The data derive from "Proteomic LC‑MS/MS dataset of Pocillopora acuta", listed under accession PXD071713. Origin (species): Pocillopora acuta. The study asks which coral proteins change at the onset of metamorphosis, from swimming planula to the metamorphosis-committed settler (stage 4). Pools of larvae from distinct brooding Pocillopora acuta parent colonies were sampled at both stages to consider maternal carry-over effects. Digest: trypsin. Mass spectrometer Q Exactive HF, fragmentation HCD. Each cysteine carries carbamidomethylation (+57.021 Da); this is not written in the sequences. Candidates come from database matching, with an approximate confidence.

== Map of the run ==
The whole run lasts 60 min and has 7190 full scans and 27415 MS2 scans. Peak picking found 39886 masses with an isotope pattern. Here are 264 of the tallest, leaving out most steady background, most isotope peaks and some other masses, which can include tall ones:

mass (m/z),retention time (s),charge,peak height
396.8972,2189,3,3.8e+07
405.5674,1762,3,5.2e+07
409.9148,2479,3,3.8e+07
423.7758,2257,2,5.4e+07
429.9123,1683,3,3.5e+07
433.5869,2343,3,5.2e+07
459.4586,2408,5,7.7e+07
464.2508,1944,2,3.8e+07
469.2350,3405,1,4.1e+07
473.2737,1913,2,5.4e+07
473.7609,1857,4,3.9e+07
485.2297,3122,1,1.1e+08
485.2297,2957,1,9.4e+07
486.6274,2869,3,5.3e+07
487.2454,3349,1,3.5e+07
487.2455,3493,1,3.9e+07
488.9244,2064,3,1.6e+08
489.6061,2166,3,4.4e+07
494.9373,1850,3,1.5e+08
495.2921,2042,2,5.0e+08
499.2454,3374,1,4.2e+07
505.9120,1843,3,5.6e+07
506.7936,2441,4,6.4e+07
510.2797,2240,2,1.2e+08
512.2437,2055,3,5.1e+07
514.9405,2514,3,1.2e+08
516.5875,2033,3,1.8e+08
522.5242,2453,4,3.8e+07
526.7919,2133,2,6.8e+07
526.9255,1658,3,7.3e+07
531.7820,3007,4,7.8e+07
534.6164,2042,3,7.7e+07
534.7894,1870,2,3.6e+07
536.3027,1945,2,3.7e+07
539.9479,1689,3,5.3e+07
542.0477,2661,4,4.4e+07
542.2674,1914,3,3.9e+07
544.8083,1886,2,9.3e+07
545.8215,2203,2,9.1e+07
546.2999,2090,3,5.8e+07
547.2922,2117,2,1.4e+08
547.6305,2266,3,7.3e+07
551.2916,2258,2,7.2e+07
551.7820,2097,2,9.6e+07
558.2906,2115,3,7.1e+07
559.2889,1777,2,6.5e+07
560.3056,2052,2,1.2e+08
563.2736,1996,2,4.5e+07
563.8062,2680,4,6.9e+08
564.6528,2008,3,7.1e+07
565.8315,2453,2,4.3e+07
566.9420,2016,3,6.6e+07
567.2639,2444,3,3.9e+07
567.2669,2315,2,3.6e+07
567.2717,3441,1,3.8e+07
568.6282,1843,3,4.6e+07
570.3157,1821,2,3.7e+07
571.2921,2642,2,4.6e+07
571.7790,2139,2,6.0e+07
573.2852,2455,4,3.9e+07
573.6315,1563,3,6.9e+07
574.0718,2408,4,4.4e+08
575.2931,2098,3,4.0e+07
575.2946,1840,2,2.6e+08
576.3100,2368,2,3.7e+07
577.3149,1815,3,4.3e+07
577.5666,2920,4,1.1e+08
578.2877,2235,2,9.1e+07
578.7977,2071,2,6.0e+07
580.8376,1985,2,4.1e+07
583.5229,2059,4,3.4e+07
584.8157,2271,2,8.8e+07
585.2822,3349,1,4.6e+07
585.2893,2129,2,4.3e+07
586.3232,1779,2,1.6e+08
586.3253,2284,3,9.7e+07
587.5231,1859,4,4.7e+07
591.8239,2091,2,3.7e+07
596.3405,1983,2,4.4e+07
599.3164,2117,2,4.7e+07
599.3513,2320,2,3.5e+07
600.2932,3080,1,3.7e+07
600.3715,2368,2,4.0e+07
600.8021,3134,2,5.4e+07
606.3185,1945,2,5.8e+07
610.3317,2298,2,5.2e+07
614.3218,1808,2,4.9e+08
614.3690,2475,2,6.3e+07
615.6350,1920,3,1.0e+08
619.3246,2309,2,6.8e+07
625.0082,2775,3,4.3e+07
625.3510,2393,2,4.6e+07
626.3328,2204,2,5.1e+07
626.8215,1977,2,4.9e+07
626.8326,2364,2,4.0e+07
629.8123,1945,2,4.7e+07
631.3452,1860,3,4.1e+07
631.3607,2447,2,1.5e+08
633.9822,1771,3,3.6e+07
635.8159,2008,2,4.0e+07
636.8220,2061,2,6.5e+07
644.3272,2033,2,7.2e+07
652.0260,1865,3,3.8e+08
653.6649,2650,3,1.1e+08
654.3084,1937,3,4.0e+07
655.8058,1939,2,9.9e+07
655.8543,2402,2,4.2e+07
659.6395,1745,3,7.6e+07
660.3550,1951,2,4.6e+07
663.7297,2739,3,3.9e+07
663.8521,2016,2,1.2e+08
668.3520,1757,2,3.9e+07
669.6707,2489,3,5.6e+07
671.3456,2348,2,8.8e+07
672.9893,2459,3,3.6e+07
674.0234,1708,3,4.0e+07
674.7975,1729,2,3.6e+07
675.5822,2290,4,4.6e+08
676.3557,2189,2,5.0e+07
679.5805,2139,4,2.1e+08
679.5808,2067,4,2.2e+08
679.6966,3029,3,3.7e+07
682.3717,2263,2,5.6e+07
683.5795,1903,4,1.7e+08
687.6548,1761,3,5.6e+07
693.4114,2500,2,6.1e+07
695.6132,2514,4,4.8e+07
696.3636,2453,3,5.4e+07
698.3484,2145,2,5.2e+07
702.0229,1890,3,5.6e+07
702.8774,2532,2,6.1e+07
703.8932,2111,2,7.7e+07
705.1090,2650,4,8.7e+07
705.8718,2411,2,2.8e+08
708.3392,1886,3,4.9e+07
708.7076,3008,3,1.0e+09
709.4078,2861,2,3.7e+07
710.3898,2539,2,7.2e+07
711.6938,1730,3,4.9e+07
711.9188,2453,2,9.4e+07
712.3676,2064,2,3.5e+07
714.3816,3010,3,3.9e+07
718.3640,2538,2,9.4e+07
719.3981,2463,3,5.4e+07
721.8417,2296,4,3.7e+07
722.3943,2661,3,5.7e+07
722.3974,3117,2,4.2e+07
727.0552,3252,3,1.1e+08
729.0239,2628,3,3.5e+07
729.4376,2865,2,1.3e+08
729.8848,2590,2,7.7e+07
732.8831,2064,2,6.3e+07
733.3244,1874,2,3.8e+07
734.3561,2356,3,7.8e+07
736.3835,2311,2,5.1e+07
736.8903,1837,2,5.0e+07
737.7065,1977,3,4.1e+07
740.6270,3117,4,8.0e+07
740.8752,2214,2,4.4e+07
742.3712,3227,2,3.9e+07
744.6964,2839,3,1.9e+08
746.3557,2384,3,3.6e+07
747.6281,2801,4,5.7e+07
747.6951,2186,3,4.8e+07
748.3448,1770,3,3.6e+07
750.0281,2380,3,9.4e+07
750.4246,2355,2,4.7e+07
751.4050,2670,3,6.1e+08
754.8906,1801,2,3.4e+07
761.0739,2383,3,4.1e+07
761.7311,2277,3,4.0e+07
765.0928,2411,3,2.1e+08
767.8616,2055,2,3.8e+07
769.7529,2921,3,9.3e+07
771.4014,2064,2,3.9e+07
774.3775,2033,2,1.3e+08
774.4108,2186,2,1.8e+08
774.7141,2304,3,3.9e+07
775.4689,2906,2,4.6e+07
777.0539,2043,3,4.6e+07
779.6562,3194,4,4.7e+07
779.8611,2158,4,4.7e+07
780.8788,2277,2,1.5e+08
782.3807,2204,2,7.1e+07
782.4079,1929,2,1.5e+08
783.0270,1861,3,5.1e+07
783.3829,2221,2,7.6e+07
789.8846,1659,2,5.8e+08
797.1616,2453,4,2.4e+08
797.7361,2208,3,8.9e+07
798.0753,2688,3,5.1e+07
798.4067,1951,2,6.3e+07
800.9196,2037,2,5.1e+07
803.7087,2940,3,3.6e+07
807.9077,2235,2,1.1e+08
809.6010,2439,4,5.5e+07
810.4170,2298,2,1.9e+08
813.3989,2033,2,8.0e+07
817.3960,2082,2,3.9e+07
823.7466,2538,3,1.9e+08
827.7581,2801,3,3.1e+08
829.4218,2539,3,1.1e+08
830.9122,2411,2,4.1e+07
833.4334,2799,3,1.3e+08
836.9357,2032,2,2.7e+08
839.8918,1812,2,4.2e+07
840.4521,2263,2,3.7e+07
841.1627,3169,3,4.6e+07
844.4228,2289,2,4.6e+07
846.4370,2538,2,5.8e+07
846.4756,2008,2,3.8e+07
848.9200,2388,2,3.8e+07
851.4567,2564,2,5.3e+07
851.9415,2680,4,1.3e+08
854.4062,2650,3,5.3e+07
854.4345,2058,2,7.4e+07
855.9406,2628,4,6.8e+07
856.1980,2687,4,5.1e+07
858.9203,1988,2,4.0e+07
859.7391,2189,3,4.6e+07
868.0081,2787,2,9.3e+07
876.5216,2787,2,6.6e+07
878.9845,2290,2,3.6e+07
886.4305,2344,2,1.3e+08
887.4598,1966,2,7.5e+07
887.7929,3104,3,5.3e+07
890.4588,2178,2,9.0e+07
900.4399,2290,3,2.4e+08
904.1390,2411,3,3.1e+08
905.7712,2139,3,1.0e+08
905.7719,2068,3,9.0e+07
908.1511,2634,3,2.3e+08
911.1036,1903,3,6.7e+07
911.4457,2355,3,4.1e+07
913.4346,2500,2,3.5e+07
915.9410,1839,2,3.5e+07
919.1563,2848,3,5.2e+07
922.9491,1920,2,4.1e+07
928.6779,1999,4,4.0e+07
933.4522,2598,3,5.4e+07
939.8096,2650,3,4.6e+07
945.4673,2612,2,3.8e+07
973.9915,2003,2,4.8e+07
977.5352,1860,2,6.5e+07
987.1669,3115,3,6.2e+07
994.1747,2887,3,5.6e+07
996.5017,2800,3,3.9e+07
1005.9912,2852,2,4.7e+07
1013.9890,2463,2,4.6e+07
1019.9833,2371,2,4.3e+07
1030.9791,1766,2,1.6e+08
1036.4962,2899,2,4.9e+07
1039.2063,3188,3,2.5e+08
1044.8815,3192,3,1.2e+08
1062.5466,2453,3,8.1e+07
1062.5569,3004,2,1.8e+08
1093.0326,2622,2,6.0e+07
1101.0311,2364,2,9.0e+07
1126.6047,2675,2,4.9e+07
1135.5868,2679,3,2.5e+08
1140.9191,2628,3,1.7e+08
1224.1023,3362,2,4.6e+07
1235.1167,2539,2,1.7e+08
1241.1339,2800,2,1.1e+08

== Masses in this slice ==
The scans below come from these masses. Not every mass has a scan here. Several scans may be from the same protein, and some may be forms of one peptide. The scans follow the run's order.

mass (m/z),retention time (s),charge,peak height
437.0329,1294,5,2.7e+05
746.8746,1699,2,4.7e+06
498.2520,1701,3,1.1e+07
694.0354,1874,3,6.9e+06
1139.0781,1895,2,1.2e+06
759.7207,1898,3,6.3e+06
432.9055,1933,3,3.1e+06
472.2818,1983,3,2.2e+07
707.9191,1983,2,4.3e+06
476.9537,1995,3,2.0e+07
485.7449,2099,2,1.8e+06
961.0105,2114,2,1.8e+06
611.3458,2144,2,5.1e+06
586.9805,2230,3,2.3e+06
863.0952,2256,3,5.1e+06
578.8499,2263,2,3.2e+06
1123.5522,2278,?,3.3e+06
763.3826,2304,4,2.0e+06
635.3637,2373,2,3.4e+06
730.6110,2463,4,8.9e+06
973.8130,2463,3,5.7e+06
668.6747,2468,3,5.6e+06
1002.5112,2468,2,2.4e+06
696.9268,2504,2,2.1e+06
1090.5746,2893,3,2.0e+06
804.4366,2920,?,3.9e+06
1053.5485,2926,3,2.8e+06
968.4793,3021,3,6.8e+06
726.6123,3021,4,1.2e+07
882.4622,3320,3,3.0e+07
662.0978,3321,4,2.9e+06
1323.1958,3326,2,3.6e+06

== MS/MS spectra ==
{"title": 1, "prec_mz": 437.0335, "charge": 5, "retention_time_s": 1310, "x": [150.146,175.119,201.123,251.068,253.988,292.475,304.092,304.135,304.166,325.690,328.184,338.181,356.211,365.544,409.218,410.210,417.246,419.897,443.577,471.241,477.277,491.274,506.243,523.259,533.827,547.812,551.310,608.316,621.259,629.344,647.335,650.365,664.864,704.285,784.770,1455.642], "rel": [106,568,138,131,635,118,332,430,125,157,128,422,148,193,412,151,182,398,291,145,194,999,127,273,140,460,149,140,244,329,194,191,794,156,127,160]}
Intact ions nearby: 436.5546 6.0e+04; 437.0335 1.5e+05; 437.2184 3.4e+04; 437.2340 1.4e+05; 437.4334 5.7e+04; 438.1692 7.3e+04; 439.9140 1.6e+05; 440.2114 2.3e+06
Ranked matches: unidentified

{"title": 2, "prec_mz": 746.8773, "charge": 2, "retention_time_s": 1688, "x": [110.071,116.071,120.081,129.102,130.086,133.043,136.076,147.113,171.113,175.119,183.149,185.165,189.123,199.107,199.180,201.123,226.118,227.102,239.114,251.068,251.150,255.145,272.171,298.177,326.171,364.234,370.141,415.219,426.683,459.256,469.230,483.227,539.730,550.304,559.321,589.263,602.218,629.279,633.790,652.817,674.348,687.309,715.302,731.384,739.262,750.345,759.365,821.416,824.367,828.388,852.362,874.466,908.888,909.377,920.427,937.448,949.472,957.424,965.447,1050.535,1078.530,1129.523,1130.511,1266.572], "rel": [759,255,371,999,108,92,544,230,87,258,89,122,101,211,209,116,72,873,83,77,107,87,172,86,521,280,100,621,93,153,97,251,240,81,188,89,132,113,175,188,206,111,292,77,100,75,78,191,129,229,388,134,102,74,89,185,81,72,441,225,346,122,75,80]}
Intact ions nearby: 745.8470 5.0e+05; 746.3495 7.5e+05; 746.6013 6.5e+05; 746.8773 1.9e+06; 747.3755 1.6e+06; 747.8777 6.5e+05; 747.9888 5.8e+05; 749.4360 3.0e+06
Ranked matches:
#1 ILHGEYDHLPEVA (prob. 99%)
Ions assigned: 189.123 y2, 415.219 y4, 1129.523 y10, 1266.572 y11, 633.790 y11++, 364.234 b3, 828.388 b7, 965.447 b8, 483.227 b8++, 1078.530 b9, 652.817 b11++, 171.113 y2-H2O, 199.180 a2, 937.448 a8, 1050.535 a9, 326.171 internal PEV, 110.071 H immonium, 136.076 Y immonium

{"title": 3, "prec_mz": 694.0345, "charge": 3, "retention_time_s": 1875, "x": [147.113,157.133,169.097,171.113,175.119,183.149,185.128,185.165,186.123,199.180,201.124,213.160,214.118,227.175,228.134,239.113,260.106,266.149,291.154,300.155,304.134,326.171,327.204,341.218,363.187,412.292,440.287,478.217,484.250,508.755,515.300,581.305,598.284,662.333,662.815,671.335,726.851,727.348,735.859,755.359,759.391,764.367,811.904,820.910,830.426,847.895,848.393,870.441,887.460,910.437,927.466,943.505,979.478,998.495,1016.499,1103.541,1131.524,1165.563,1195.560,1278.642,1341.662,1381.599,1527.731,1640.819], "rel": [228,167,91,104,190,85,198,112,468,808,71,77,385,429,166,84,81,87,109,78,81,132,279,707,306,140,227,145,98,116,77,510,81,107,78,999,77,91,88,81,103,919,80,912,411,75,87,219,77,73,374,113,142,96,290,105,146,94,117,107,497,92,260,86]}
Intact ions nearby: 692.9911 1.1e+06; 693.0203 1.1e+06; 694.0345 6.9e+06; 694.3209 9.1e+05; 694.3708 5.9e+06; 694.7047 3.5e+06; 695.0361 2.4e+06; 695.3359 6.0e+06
Ranked matches:
#1 IINVIGEPIDERGPVDTDK (prob. 99%)
Ions assigned: 147.113 y1, 363.187 y3, 478.217 y4, 887.460 y8, 1016.499 y9, 508.755 y9++, 1131.524 y10, 1341.662 y12, 671.335 y12++, 735.859 y13++, 1527.731 y14, 764.367 y14++, 1640.819 y15, 820.910 y15++, 870.441 y16++, 927.466 y17++, 227.175 b2, 341.218 b3, 440.287 b4, 998.495 y9-H2O, 662.333 y12-H2O++, 726.851 y13-H2O++, 727.348 y13-NH3++, 755.359 y14-H2O++, 811.904 y15-H2O++, 199.180 a2, 412.292 a4, 171.113 internal IG, 185.165 internal VI-CO, 186.123 internal NV-CO, 213.160 internal VI, 214.118 internal NV, 228.134 internal IN, 300.155 internal IGE, 326.171 internal PID, 327.204 internal INV

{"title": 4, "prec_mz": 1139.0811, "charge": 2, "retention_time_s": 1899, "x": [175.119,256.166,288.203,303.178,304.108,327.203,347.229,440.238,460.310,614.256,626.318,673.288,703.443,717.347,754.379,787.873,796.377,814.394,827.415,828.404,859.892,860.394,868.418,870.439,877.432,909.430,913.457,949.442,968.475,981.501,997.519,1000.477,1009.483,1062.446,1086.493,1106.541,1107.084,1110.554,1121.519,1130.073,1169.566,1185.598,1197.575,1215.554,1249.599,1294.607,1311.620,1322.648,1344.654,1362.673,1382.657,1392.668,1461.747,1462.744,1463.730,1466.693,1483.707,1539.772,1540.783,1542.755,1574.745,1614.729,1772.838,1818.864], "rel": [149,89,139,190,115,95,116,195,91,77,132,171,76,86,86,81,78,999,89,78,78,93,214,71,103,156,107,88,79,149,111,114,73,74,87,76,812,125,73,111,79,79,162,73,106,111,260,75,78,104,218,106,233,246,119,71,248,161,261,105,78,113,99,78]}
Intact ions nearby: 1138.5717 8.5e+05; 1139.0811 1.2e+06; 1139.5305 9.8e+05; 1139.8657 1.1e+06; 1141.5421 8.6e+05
Ranked matches:
#1 TREGNDLYHEM[Oxidation]IVSGVISLK (prob. 90%)
Ions assigned: 347.229 y3, 460.310 y4, 703.443 y7, 673.288 b6, 949.442 b8, 1086.493 b9, 1215.554 b10, 1574.745 b13, 787.873 b13++, 859.892 b15++, 909.430 b16++, 1009.483 b18++, 1000.477 b18-H2O++, 1107.084 parent-CH4SO++, 1130.073 parent-H2O++, 860.394 b15++ 13C

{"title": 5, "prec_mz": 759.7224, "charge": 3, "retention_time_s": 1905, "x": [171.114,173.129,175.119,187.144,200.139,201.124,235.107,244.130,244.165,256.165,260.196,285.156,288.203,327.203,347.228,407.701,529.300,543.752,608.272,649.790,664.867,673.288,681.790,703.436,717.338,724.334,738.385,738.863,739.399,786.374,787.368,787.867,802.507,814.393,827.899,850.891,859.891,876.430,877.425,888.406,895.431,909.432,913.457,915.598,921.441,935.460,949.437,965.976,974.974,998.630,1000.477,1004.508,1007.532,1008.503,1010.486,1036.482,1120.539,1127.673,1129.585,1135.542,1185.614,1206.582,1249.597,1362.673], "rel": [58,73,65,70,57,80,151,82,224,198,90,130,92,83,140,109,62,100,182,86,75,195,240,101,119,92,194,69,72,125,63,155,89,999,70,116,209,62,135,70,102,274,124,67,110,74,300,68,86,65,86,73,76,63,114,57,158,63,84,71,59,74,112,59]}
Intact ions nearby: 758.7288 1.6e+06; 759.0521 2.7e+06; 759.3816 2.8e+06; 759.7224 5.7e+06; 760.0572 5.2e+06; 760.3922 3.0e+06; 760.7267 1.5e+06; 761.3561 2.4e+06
Same neutral mass as scan 4, in a different charge state and at about the same time. The peaks in common include scan 4's b6, b8, b13++, b15++, b16++, y3 and y7.
Ranked matches:
#1 TREGNDLYHEM[Oxidation]IVSGVISLK (prob. 99%)
Ions assigned: 260.196 y2, 347.228 y3, 703.436 y7, 802.507 y8, 915.598 y9, 664.867 y12++, 673.288 b6, 786.374 b7, 949.437 b8, 543.752 b9++, 608.272 b10++, 681.790 b11++, 787.867 b13++, 859.891 b15++, 909.432 b16++, 965.976 b17++, 998.630 y10-CH4SO, 1127.673 y11-CH4SO, 850.891 b15-H2O++, 1000.477 b18-H2O++, 921.441 a8, 244.130 internal VSG

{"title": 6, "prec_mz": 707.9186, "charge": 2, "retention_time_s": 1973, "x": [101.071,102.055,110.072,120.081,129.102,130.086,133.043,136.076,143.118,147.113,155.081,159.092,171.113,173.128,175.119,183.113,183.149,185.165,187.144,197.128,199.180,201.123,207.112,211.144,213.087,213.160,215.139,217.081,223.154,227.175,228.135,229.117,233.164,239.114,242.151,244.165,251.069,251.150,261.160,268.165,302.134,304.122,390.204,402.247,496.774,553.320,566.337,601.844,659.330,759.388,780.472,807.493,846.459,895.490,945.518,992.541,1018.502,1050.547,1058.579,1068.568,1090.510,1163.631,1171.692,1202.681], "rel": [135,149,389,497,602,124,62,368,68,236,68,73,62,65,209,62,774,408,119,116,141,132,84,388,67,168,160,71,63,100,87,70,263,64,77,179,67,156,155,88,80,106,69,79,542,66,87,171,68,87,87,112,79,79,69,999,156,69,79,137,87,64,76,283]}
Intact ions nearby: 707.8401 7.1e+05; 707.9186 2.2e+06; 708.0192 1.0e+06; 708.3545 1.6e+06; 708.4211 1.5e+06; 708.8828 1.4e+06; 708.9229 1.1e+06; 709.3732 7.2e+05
Ranked matches:
#1 LVPLPDTISGFKK (prob. 99%)
Ions assigned: 147.113 y1, 566.337 y5, 780.472 y7, 895.490 y8, 992.541 y9, 496.774 y9++, 553.320 y10++, 1202.681 y11, 601.844 y11++, 213.160 b2, 129.102 y1-H2O, 130.086 y1-NH3, 185.165 a2, 120.081 F immonium

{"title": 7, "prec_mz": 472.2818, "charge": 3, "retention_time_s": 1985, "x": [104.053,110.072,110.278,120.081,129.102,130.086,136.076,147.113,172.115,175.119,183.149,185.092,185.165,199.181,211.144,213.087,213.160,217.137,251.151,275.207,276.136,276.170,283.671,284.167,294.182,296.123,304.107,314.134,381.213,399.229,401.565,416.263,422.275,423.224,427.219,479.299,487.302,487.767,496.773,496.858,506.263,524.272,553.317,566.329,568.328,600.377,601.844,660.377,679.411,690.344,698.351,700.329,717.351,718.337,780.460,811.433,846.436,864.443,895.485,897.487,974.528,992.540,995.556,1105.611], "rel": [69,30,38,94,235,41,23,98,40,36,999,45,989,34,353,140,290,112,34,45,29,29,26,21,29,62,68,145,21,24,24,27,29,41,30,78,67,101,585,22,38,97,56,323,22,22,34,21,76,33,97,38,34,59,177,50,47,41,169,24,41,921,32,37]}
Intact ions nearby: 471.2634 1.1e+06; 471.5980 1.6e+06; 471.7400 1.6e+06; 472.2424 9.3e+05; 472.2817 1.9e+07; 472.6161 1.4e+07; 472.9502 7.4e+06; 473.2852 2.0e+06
The same neutral mass as scan 6, at another charge and at about the same time. The peaks in common include scan 6's y1, y5, y7, y8, y9, y9++, y10++ and y11++.
Ranked matches:
#1 LVPLPDTISGFKK (prob. 99%)
Ions assigned: 147.113 y1, 275.207 y2, 422.275 y3, 479.299 y4, 566.329 y5, 283.671 y5++, 679.411 y6, 780.460 y7, 895.485 y8, 992.540 y9, 496.773 y9++, 1105.611 y10, 553.317 y10++, 601.844 y11++, 401.565 y11+++, 213.160 b2, 129.102 y1-H2O, 130.086 y1-NH3, 974.528 y9-H2O, 487.767 y9-H2O++, 185.165 a2, 183.149 internal PL-CO, 185.092 internal PD-CO, 211.144 internal PL, 213.087 internal PD, 276.170 internal FK, 296.123 internal PDT-H2O, 314.134 internal PDT, 423.224 internal PLPD, 427.219 internal LPDT, 524.272 internal PLPDT, 120.081 F immonium

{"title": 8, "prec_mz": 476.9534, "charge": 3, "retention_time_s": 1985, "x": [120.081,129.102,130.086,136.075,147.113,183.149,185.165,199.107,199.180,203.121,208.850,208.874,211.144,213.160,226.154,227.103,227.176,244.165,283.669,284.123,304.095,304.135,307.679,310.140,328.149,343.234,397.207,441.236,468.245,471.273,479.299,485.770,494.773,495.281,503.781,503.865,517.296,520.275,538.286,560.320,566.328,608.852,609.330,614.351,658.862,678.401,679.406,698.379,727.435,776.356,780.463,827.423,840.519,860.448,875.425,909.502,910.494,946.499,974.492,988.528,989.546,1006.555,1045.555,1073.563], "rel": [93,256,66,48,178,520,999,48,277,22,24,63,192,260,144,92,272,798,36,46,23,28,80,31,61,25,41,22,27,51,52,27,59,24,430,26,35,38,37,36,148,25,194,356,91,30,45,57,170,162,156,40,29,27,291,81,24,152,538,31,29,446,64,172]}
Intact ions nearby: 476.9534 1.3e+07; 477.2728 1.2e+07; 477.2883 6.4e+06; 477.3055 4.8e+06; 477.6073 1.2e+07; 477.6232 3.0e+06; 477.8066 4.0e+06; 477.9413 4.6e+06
Ranked matches: no peptide assigned

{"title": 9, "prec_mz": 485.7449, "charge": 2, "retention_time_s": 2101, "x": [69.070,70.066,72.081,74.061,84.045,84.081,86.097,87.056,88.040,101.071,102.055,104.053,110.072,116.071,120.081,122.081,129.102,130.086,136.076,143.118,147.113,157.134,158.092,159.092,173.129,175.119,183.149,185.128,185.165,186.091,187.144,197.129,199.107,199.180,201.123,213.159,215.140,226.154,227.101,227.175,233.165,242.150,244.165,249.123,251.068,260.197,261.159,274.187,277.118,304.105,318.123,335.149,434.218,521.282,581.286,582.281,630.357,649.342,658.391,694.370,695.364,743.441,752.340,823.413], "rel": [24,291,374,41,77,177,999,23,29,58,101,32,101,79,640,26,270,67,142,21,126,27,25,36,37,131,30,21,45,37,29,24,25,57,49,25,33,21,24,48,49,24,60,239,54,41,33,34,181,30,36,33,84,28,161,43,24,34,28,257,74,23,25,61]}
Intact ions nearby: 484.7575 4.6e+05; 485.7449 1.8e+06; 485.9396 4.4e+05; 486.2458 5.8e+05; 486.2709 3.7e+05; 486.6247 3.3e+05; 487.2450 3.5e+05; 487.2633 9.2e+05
Ranked matches:
#1 FELFVCR (prob. 99%)
Ions assigned: 175.119 y1, 335.149 y2, 434.218 y3, 581.286 y4, 694.370 y5, 823.413 y6, 277.118 b2, 158.092 y1-NH3, 318.123 y2-NH3, 249.123 a2, 233.165 internal LF-CO, 261.159 internal LF, 72.081 V immonium, 84.045 E-H2O immonium, 86.097 L/I immonium, 102.055 E immonium, 120.081 F immonium

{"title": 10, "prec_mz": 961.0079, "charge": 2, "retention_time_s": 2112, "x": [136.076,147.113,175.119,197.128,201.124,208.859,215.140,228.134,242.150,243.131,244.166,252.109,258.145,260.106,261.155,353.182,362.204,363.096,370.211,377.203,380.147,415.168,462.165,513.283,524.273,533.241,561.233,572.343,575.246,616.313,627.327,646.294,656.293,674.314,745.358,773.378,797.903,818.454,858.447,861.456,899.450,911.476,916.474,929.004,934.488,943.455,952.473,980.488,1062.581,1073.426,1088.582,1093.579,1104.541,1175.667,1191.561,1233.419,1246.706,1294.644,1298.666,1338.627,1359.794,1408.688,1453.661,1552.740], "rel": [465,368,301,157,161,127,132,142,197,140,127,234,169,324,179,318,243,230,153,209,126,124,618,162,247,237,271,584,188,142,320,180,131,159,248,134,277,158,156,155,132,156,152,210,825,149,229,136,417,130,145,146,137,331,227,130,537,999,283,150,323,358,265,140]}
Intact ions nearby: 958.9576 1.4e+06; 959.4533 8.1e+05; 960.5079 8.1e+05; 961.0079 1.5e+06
Ranked matches:
#1 VCSDVIALKPDVVFTEK picked at isotope +1 (prob. 99%)
Ions assigned: 147.113 y1, 377.203 y3, 524.273 y4, 934.488 y8, 1062.581 y9, 1175.667 y10, 1246.706 y11, 1359.794 y12, 260.106 b2, 462.165 b4, 561.233 b5, 674.314 b6, 745.358 b7, 858.447 b8, 258.145 y2-H2O, 916.474 y8-H2O, 533.241 a5, 363.096 internal CSD

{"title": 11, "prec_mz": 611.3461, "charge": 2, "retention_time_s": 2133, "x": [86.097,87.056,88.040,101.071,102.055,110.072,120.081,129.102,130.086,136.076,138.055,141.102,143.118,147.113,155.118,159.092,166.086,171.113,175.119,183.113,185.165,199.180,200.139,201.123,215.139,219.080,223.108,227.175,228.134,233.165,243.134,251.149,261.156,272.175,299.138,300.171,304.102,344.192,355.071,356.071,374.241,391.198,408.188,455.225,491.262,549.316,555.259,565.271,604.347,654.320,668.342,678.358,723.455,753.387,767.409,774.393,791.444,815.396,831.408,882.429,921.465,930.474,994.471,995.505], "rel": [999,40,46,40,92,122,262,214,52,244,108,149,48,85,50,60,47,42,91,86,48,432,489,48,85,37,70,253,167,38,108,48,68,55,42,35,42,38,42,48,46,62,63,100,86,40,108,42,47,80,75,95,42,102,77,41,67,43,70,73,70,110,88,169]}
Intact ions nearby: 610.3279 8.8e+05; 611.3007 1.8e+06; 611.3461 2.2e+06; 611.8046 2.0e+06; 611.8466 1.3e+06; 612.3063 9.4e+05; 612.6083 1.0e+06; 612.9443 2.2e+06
Ranked matches:
#1 LILEVAQHLGE (prob. 80%)
Ions assigned: 455.225 y4, 654.320 y6, 753.387 y7, 882.429 y8, 995.505 y9, 227.175 b2, 565.271 y5-H2O, 199.180 a2, 86.097 L/I immonium, 101.071 Q immonium, 102.055 E immonium, 110.072 H immonium

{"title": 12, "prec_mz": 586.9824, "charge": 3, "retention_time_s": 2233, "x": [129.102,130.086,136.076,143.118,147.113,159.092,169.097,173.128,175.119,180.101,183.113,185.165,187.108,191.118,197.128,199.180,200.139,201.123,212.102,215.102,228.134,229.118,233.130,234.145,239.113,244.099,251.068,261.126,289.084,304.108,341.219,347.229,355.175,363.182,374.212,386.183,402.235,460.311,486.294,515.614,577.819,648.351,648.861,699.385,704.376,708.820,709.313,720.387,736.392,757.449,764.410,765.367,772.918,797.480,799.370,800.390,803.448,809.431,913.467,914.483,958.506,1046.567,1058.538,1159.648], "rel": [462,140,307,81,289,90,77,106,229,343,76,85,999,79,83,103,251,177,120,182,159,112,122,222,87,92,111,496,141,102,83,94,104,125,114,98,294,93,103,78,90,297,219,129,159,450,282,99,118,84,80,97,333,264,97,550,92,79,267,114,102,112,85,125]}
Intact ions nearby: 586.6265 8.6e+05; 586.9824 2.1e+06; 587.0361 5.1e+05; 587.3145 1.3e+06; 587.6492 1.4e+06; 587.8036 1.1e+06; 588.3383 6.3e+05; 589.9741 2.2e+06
Ranked matches:
#1 DVFTHLDKVEDILSK (prob. 99%)
Ions assigned: 147.113 y1, 234.145 y2, 347.229 y3, 460.311 y4, 704.376 y6, 803.448 y7, 402.235 y7++, 1046.567 y9, 1159.648 y10, 648.861 y11++, 699.385 y12++, 772.918 y13++, 515.614 y13+++, 215.102 b2, 129.102 y1-H2O, 130.086 y1-NH3, 764.410 y13-NH3++, 187.108 a2, 386.183 internal FTH

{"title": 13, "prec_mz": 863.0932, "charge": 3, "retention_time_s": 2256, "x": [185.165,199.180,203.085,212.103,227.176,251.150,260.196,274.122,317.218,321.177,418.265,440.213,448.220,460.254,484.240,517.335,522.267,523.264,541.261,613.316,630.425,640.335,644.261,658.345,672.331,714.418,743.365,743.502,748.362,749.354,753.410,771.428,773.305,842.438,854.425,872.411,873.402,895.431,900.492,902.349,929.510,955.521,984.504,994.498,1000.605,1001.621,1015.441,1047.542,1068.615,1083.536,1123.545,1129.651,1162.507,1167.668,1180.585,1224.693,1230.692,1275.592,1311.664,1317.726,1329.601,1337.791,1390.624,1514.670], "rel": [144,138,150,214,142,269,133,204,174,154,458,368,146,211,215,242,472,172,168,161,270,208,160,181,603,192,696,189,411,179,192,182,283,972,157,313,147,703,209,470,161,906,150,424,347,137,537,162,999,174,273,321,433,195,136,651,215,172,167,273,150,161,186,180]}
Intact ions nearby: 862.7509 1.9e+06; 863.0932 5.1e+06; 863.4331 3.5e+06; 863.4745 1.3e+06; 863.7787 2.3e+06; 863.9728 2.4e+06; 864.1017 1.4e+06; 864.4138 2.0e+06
Ranked matches:
#1 IHAEAPEFVEM[Oxidation]STEQEILVTGIK (prob. 90%)
Ions assigned: 260.196 y2, 317.218 y3, 418.265 y4, 517.335 y5, 630.425 y6, 743.502 y7, 1000.605 y9, 1129.651 y10, 1230.692 y11, 1317.726 y12, 251.150 b2, 522.267 b5, 748.362 b7, 895.431 b8, 448.220 b8++, 994.498 b9, 1123.545 b10

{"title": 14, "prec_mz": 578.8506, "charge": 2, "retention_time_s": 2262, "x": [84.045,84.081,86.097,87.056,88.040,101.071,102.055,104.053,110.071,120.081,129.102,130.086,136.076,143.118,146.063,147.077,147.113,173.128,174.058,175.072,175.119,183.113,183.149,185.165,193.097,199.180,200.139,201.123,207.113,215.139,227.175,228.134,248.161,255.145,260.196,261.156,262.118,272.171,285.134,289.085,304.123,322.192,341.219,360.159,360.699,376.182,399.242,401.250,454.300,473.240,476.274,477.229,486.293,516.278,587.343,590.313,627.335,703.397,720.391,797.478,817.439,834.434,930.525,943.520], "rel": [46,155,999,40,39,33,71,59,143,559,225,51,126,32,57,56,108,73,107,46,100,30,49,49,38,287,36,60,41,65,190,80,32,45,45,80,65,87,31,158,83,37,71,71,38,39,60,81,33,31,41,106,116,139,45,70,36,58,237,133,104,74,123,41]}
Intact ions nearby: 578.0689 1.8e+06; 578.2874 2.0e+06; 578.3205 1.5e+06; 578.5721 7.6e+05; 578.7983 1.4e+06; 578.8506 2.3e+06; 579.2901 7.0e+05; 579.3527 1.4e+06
Ranked matches:
#1 ILLNLITDNK (prob. 99%)
Ions assigned: 147.113 y1, 261.156 y2, 376.182 y3, 477.229 y4, 590.313 y5, 703.397 y6, 817.439 y7, 930.525 y8, 227.175 b2, 454.300 b4, 129.102 y1-H2O, 130.086 y1-NH3, 199.180 a2, 341.219 internal LLN, 84.081 K-NH3 immonium, 86.097 L/I immonium, 87.056 N immonium, 88.040 D immonium

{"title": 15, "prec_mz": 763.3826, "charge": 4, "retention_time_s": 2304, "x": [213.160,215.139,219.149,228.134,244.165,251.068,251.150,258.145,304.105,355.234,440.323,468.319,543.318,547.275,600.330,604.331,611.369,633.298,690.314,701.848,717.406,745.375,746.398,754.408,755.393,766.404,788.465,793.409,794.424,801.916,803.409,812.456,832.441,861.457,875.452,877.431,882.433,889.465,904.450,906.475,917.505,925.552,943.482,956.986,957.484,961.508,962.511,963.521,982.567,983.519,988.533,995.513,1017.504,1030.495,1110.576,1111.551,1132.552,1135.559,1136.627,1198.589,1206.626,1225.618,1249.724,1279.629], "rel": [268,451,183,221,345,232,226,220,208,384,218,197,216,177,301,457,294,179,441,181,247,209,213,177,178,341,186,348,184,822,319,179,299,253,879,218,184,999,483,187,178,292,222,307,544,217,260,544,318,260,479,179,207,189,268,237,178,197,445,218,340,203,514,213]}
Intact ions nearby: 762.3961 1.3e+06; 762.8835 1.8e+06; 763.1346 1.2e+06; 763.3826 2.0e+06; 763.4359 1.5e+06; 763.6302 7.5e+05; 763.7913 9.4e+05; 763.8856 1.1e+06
Ranked matches:
#1 KILHGEYDHLPEVAFYM[Oxidation]VGDISEAVAK picked at isotope +3 (prob. 90%)
Ions assigned: 604.331 y6, 717.406 y7, 832.441 y8, 889.465 y9, 988.533 y10, 1135.559 y11, 547.275 b9++, 1206.626 b10, 766.404 b13++, 801.916 b14++, 875.452 b15++, 956.986 b16++, 1030.495 b17++, 793.409 b14-NH3++, 957.484 b16++ 13C

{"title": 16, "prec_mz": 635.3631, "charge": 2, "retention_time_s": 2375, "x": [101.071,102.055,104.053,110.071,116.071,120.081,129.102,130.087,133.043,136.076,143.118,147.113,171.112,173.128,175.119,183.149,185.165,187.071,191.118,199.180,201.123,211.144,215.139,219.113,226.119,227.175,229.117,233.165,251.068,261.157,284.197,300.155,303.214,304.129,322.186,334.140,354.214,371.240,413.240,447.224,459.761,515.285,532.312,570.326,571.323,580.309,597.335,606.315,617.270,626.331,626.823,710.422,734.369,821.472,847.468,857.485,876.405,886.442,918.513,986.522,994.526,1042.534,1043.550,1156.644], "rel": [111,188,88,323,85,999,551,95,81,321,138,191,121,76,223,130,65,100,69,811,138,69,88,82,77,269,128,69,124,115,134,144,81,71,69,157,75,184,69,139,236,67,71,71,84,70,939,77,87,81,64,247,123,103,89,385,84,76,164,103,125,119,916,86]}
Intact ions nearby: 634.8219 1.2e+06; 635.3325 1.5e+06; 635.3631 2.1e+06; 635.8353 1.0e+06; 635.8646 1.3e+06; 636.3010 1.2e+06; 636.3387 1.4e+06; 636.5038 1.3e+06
Ranked matches:
#1 LLGEFLPEPVR (prob. 99%)
Ions assigned: 175.119 y1, 371.240 y3, 597.335 y5, 710.422 y6, 857.485 y7, 986.522 y8, 1043.550 y9, 1156.644 y10, 227.175 b2, 284.197 b3, 413.240 b4, 354.214 y3-NH3, 580.309 y5-NH3, 199.180 a2, 143.118 internal LG-CO, 171.112 internal LG, 183.149 internal LP-CO, 187.071 internal GE, 211.144 internal LP, 233.165 internal FL-CO, 261.157 internal FL, 300.155 internal LGE, 334.140 internal GEF, 447.224 internal LGEF, 102.055 E immonium, 120.081 F immonium

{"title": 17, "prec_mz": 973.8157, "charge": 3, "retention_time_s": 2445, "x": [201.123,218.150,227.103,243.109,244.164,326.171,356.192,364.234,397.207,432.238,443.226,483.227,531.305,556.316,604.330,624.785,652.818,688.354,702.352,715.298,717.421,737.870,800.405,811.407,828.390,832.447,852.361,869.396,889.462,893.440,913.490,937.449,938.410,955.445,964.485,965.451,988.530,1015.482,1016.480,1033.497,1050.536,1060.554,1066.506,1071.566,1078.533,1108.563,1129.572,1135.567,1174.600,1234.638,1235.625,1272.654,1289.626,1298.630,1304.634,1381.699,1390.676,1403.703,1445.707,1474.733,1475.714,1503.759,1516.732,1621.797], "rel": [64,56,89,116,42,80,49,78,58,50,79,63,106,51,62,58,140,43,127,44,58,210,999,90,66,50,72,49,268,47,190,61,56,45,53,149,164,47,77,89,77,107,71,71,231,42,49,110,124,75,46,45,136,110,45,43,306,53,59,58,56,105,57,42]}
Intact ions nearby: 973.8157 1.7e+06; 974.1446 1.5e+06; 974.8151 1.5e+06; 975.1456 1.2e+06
Against scan 2, the neutral mass is about 1426.69 Da heavier. Recurring here: that scan's b3, b7, b8, b8++, b9 and b11++.
Ranked matches:
#1 ILHGEYDHLPEVAFYM[Oxidation]VGDISEAVAK (prob. 99%)
Ions assigned: 218.150 y2, 604.330 y6, 717.421 y7, 832.447 y8, 889.462 y9, 988.530 y10, 1135.567 y11, 1298.630 y12, 1445.707 y13, 1516.732 y14, 364.234 b3, 828.390 b7, 965.451 b8, 483.227 b8++, 1078.533 b9, 1304.634 b11, 652.818 b11++, 1403.703 b12, 702.352 b12++, 1474.733 b13, 737.870 b13++, 1621.797 b14, 811.407 b14++, 201.123 y2-NH3, 1071.566 y11-CH4SO, 1234.638 y12-CH4SO, 1381.699 y13-CH4SO, 937.449 a8, 1050.536 a9, 326.171 internal PEV, 397.207 internal PEVA

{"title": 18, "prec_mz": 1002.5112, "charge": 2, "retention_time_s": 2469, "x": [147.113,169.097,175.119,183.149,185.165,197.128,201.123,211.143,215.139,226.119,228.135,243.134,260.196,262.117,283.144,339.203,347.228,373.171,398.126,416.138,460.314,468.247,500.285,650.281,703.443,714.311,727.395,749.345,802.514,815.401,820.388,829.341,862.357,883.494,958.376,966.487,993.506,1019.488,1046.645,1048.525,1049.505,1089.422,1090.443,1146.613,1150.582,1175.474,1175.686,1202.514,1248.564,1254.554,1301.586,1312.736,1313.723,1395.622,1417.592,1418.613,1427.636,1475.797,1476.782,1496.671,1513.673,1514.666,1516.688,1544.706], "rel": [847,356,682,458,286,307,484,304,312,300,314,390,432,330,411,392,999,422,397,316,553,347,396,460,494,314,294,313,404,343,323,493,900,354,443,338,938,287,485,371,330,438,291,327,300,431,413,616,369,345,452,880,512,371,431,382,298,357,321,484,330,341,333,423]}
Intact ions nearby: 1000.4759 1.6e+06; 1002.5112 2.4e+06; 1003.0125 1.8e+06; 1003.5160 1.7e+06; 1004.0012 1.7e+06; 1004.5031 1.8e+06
Relative to scan 5, the neutral mass is about 273.14 Da lighter. Shared peaks include scan 5's y2, y3, y7 and y8.
Ranked matches:
#1 EGNDLYHEMIVSGVISLK (prob. 99%)
Ions assigned: 147.113 y1, 260.196 y2, 347.228 y3, 460.314 y4, 703.443 y7, 802.514 y8, 1046.645 y10, 1175.686 y11, 1312.736 y12, 1475.797 y13, 416.138 b4, 829.341 b7, 958.376 b8, 1089.422 b9, 1202.514 b10, 1301.586 b11, 1544.706 b14, 398.126 b4-H2O, 1427.636 b13-H2O, 714.311 b13-H2O++, 820.388 b15-H2O++, 993.506 parent-H2O++, 201.123 internal IS

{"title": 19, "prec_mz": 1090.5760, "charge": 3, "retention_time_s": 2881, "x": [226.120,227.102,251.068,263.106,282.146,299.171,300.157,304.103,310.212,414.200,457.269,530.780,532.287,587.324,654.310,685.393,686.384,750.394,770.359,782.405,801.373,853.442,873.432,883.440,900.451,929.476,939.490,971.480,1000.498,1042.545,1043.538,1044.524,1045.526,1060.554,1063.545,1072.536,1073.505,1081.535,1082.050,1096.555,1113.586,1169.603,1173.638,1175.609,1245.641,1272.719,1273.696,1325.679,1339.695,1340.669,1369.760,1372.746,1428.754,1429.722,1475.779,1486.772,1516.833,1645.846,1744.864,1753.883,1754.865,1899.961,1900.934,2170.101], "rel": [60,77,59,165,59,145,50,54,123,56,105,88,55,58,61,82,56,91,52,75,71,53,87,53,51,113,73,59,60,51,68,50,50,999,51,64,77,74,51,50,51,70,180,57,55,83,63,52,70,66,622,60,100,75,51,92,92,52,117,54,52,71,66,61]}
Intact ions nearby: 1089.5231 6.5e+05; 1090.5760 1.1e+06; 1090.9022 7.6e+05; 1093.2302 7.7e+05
Ranked matches:
#1 EAVNPEFLAKPQ[Deamidated]LDAEFPVLPNVNLSFNR (prob. 75%)
#2 EAVNPEFLAKPQLDAEFPVLPNVNLSFNR picked at isotope +1 (prob. 15%)
The extra dalton could be deamidation or an isotope peak.
Ions assigned under the best match: 750.394 y6, 1060.554 y9, 530.780 y9++, 1173.638 y10, 587.324 y10++, 1272.719 y11, 1369.760 y12, 685.393 y12++, 1516.833 y13, 1428.754 y25++, 300.157 b3, 414.200 b4, 900.451 b8, 971.480 b9, 1325.679 b12, 1753.883 b16, 1900.934 b17, 1042.545 y9-H2O, 1043.538 y9-NH3, 282.146 b3-H2O, 1096.555 b20-H2O++, 227.102 internal PE, 310.212 internal PVL, 686.384 internal PEFLAK

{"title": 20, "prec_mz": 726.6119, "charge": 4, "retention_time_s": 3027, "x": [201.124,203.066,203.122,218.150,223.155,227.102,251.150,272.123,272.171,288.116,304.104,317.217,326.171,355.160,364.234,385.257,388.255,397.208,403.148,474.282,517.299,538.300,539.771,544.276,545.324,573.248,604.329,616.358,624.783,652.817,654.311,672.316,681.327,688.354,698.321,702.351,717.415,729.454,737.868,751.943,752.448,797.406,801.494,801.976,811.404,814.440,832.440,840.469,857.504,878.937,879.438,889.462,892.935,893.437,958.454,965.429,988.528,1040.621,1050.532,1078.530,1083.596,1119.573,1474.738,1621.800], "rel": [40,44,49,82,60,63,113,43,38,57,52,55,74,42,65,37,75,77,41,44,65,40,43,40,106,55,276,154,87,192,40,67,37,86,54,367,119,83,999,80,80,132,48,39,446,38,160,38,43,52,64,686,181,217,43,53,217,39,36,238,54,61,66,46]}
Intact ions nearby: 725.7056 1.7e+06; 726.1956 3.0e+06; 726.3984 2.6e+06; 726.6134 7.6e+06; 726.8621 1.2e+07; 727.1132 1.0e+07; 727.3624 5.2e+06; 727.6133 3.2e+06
Relative to scan 17, this peptide measures about 16.01 Da lighter. Recurring here: scan 17's b14, b14++, y2, y6, y7, y8, y9 and y10. Shifted by that mass: scan 17's y11 to 1119.573.
Ranked matches:
#1 ILHGEYDHLPEVAFYMVGDISEAVAK (prob. 99%)
Ions assigned: 218.150 y2, 317.217 y3, 388.255 y4, 517.299 y5, 604.329 y6, 717.415 y7, 832.440 y8, 889.462 y9, 988.528 y10, 1119.573 y11, 364.234 b3, 1078.530 b9, 539.771 b9++, 652.817 b11++, 702.351 b12++, 1474.738 b13, 737.868 b13++, 1621.800 b14, 811.404 b14++, 892.935 b15++, 958.454 b16++, 201.124 y2-NH3, 1050.532 a9, 223.155 internal LH-CO, 227.102 internal PE, 251.150 internal LH, 272.123 internal VGD, 288.116 internal SEA, 326.171 internal PEV, 397.208 internal PEVA, 544.276 internal PEVAF, 893.437 b15++ 13C

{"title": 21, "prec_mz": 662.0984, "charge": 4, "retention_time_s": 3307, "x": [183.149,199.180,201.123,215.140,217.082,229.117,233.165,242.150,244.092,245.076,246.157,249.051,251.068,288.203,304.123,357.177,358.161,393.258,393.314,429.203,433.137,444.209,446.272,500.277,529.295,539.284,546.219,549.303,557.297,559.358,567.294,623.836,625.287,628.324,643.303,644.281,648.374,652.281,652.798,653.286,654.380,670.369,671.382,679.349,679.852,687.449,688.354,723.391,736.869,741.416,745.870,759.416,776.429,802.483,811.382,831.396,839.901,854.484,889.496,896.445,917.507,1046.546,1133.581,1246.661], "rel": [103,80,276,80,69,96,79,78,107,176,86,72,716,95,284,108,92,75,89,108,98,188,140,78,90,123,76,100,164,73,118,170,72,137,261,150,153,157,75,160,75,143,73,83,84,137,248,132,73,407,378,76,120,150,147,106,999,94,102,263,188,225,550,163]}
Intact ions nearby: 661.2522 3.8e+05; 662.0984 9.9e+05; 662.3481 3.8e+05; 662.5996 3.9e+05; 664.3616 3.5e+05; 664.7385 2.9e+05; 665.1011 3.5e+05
Ranked matches:
#1 SLQDIIAILGMDELSEDDKLTVAR (prob. 99%)
Ions assigned: 246.157 y2, 446.272 y4, 559.358 y5, 687.449 y6, 802.483 y7, 917.507 y8, 1046.546 y9, 1133.581 y10, 567.294 y10++, 1246.661 y11, 623.836 y11++, 688.354 y12++, 745.870 y13++, 811.382 y14++, 839.901 y15++, 896.445 y16++, 201.123 b2, 444.209 b4, 557.297 b5, 670.369 b6, 741.416 b7, 679.349 y12-H2O++, 679.852 y12-NH3++, 736.869 y13-H2O++, 831.396 y15-NH3++, 539.284 b5-H2O, 529.295 a5, 215.140 internal LT, 217.082 internal SE, 229.117 internal DI, 242.150 internal LQ, 244.092 internal QD, 245.076 internal DE, 357.177 internal LQD, 358.161 internal DEL, 433.137 internal GMDE

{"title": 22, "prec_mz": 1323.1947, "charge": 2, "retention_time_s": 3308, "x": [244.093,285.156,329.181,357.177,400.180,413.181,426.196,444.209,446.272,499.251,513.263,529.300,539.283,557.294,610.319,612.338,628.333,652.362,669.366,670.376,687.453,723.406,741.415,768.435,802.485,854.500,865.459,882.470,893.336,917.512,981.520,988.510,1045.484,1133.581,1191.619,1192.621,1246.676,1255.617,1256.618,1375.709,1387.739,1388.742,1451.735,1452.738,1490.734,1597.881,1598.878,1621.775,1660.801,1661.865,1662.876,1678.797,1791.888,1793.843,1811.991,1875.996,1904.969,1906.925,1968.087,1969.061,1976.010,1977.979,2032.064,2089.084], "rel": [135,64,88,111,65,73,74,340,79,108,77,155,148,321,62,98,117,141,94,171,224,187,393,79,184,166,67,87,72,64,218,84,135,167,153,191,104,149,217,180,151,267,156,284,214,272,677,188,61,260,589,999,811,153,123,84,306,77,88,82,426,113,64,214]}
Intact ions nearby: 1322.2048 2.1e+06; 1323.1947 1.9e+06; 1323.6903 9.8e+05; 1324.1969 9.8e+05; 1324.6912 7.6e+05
Same neutral mass as scan 21, in a different charge state and at about the same time. The peaks in common include that scan's b6, b7, y4, y6, y7, y8, y10 and y11.
Ranked matches:
#1 SLQDIIAILGMDELSEDDKLTVAR (prob. 99%)
Ions assigned: 446.272 y4, 687.453 y6, 802.485 y7, 917.512 y8, 1133.581 y10, 1246.676 y11, 1375.709 y12, 1490.734 y13, 1621.775 y14, 1678.797 y15, 1791.888 y16, 1904.969 y17, 1976.010 y18, 988.510 y18++, 2089.084 y19, 329.181 b3, 444.209 b4, 557.294 b5, 670.376 b6, 741.415 b7, 854.500 b8, 1660.801 y15-H2O, 426.196 b4-H2O, 539.283 b5-H2O, 652.362 b6-H2O, 723.406 b7-H2O, 1191.619 b22-H2O++, 529.300 a5, 244.093 internal QD, 357.177 internal LQD

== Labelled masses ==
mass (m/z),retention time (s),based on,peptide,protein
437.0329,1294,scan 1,unassigned,-
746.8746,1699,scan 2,ILHGEYDHLPEVA,ATP synthase subunit beta (A0A3M6UVD6)
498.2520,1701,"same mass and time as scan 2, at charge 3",ILHGEYDHLPEVA,ATP synthase subunit beta (A0A3M6UVD6)
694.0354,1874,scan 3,IINVIGEPIDERGPVDTDK,ATP synthase subunit beta (A0A3M6UVD6)
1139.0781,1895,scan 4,TREGNDLYHEM[Oxidation]IVSGVISLK,ATP synthase subunit beta (A0A3M6UVD6)
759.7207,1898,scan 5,TREGNDLYHEM[Oxidation]IVSGVISLK,ATP synthase subunit beta (A0A3M6UVD6)
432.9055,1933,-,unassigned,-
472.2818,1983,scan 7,LVPLPDTISGFKK,ATP synthase subunit beta (A0A3M6UVD6)
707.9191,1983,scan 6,LVPLPDTISGFKK,ATP synthase subunit beta (A0A3M6UVD6)
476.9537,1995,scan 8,unassigned,-
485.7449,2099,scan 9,FELFVCR,Lysine--tRNA ligase (A0A3M6TG26)
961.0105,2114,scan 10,VCSDVIALKPDVVFTEK picked at isotope +1,T-complex protein 1 subunit gamma (A0A3M6UR08)
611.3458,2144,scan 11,LILEVAQHLGE (uncertain),"ATP synthase subunit beta (A0A3M6UVD6), if the peptide is right"
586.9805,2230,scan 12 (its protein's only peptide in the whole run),DVFTHLDKVEDILSK,GST C-terminal domain-containing protein (A0A3M6V5Q9) (rests on one peptide)
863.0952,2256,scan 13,IHAEAPEFVEM[Oxidation]STEQEILVTGIK,ATP synthase subunit beta (A0A3M6UVD6)
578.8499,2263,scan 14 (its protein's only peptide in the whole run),ILLNLITDNK,Annexin (A0A3M6TQ18) (rests on one peptide)
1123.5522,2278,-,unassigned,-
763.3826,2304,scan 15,KILHGEYDHLPEVAFYM[Oxidation]VGDISEAVAK picked at isotope +3,ATP synthase subunit beta (A0A3M6UVD6)
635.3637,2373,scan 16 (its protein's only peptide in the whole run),LLGEFLPEPVR,Uncharacterized protein (A0A3M6U8R9) (rests on one peptide)
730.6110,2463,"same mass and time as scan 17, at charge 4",ILHGEYDHLPEVAFYM[Oxidation]VGDISEAVAK,ATP synthase subunit beta (A0A3M6UVD6)
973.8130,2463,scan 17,ILHGEYDHLPEVAFYM[Oxidation]VGDISEAVAK,ATP synthase subunit beta (A0A3M6UVD6)
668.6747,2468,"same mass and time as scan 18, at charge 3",EGNDLYHEMIVSGVISLK,ATP synthase subunit beta (A0A3M6UVD6)
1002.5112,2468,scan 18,EGNDLYHEMIVSGVISLK,ATP synthase subunit beta (A0A3M6UVD6)
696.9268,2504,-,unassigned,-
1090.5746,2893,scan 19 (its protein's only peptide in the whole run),EAVNPEFLAKPQ[Deamidated]LDAEFPVLPNVNLSFNR (uncertain),Uncharacterized protein (A0A3M6U8R9) (rests on one peptide)
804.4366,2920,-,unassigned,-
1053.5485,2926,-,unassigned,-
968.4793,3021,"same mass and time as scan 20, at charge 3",ILHGEYDHLPEVAFYMVGDISEAVAK,ATP synthase subunit beta (A0A3M6UVD6)
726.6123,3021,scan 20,ILHGEYDHLPEVAFYMVGDISEAVAK,ATP synthase subunit beta (A0A3M6UVD6)
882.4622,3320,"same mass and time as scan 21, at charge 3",SLQDIIAILGMDELSEDDKLTVAR,ATP synthase subunit beta (A0A3M6UVD6)
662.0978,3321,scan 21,SLQDIIAILGMDELSEDDKLTVAR,ATP synthase subunit beta (A0A3M6UVD6)
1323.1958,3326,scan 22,SLQDIIAILGMDELSEDDKLTVAR,ATP synthase subunit beta (A0A3M6UVD6)

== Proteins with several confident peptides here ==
- Scans 2, 3, 4, 5, 6, 7, 13, 15, 17, 18, 20, 21 and 22: 9 peptides of ATP synthase subunit beta (pdam_00005794, A0A3M6UVD6, Pocillopora damicornis). These scans cover residues 158-176, 180-202, 254-273, 447-470 and 495-533 of its 542 residues. Scan 11 may belong here too.
- Scans 16 and 19: 2 peptides of Uncharacterized protein (pdam_00002826, A0A3M6U8R9, Pocillopora damicornis). These scans cover residues 299-309 and 313-341 of its 603 residues.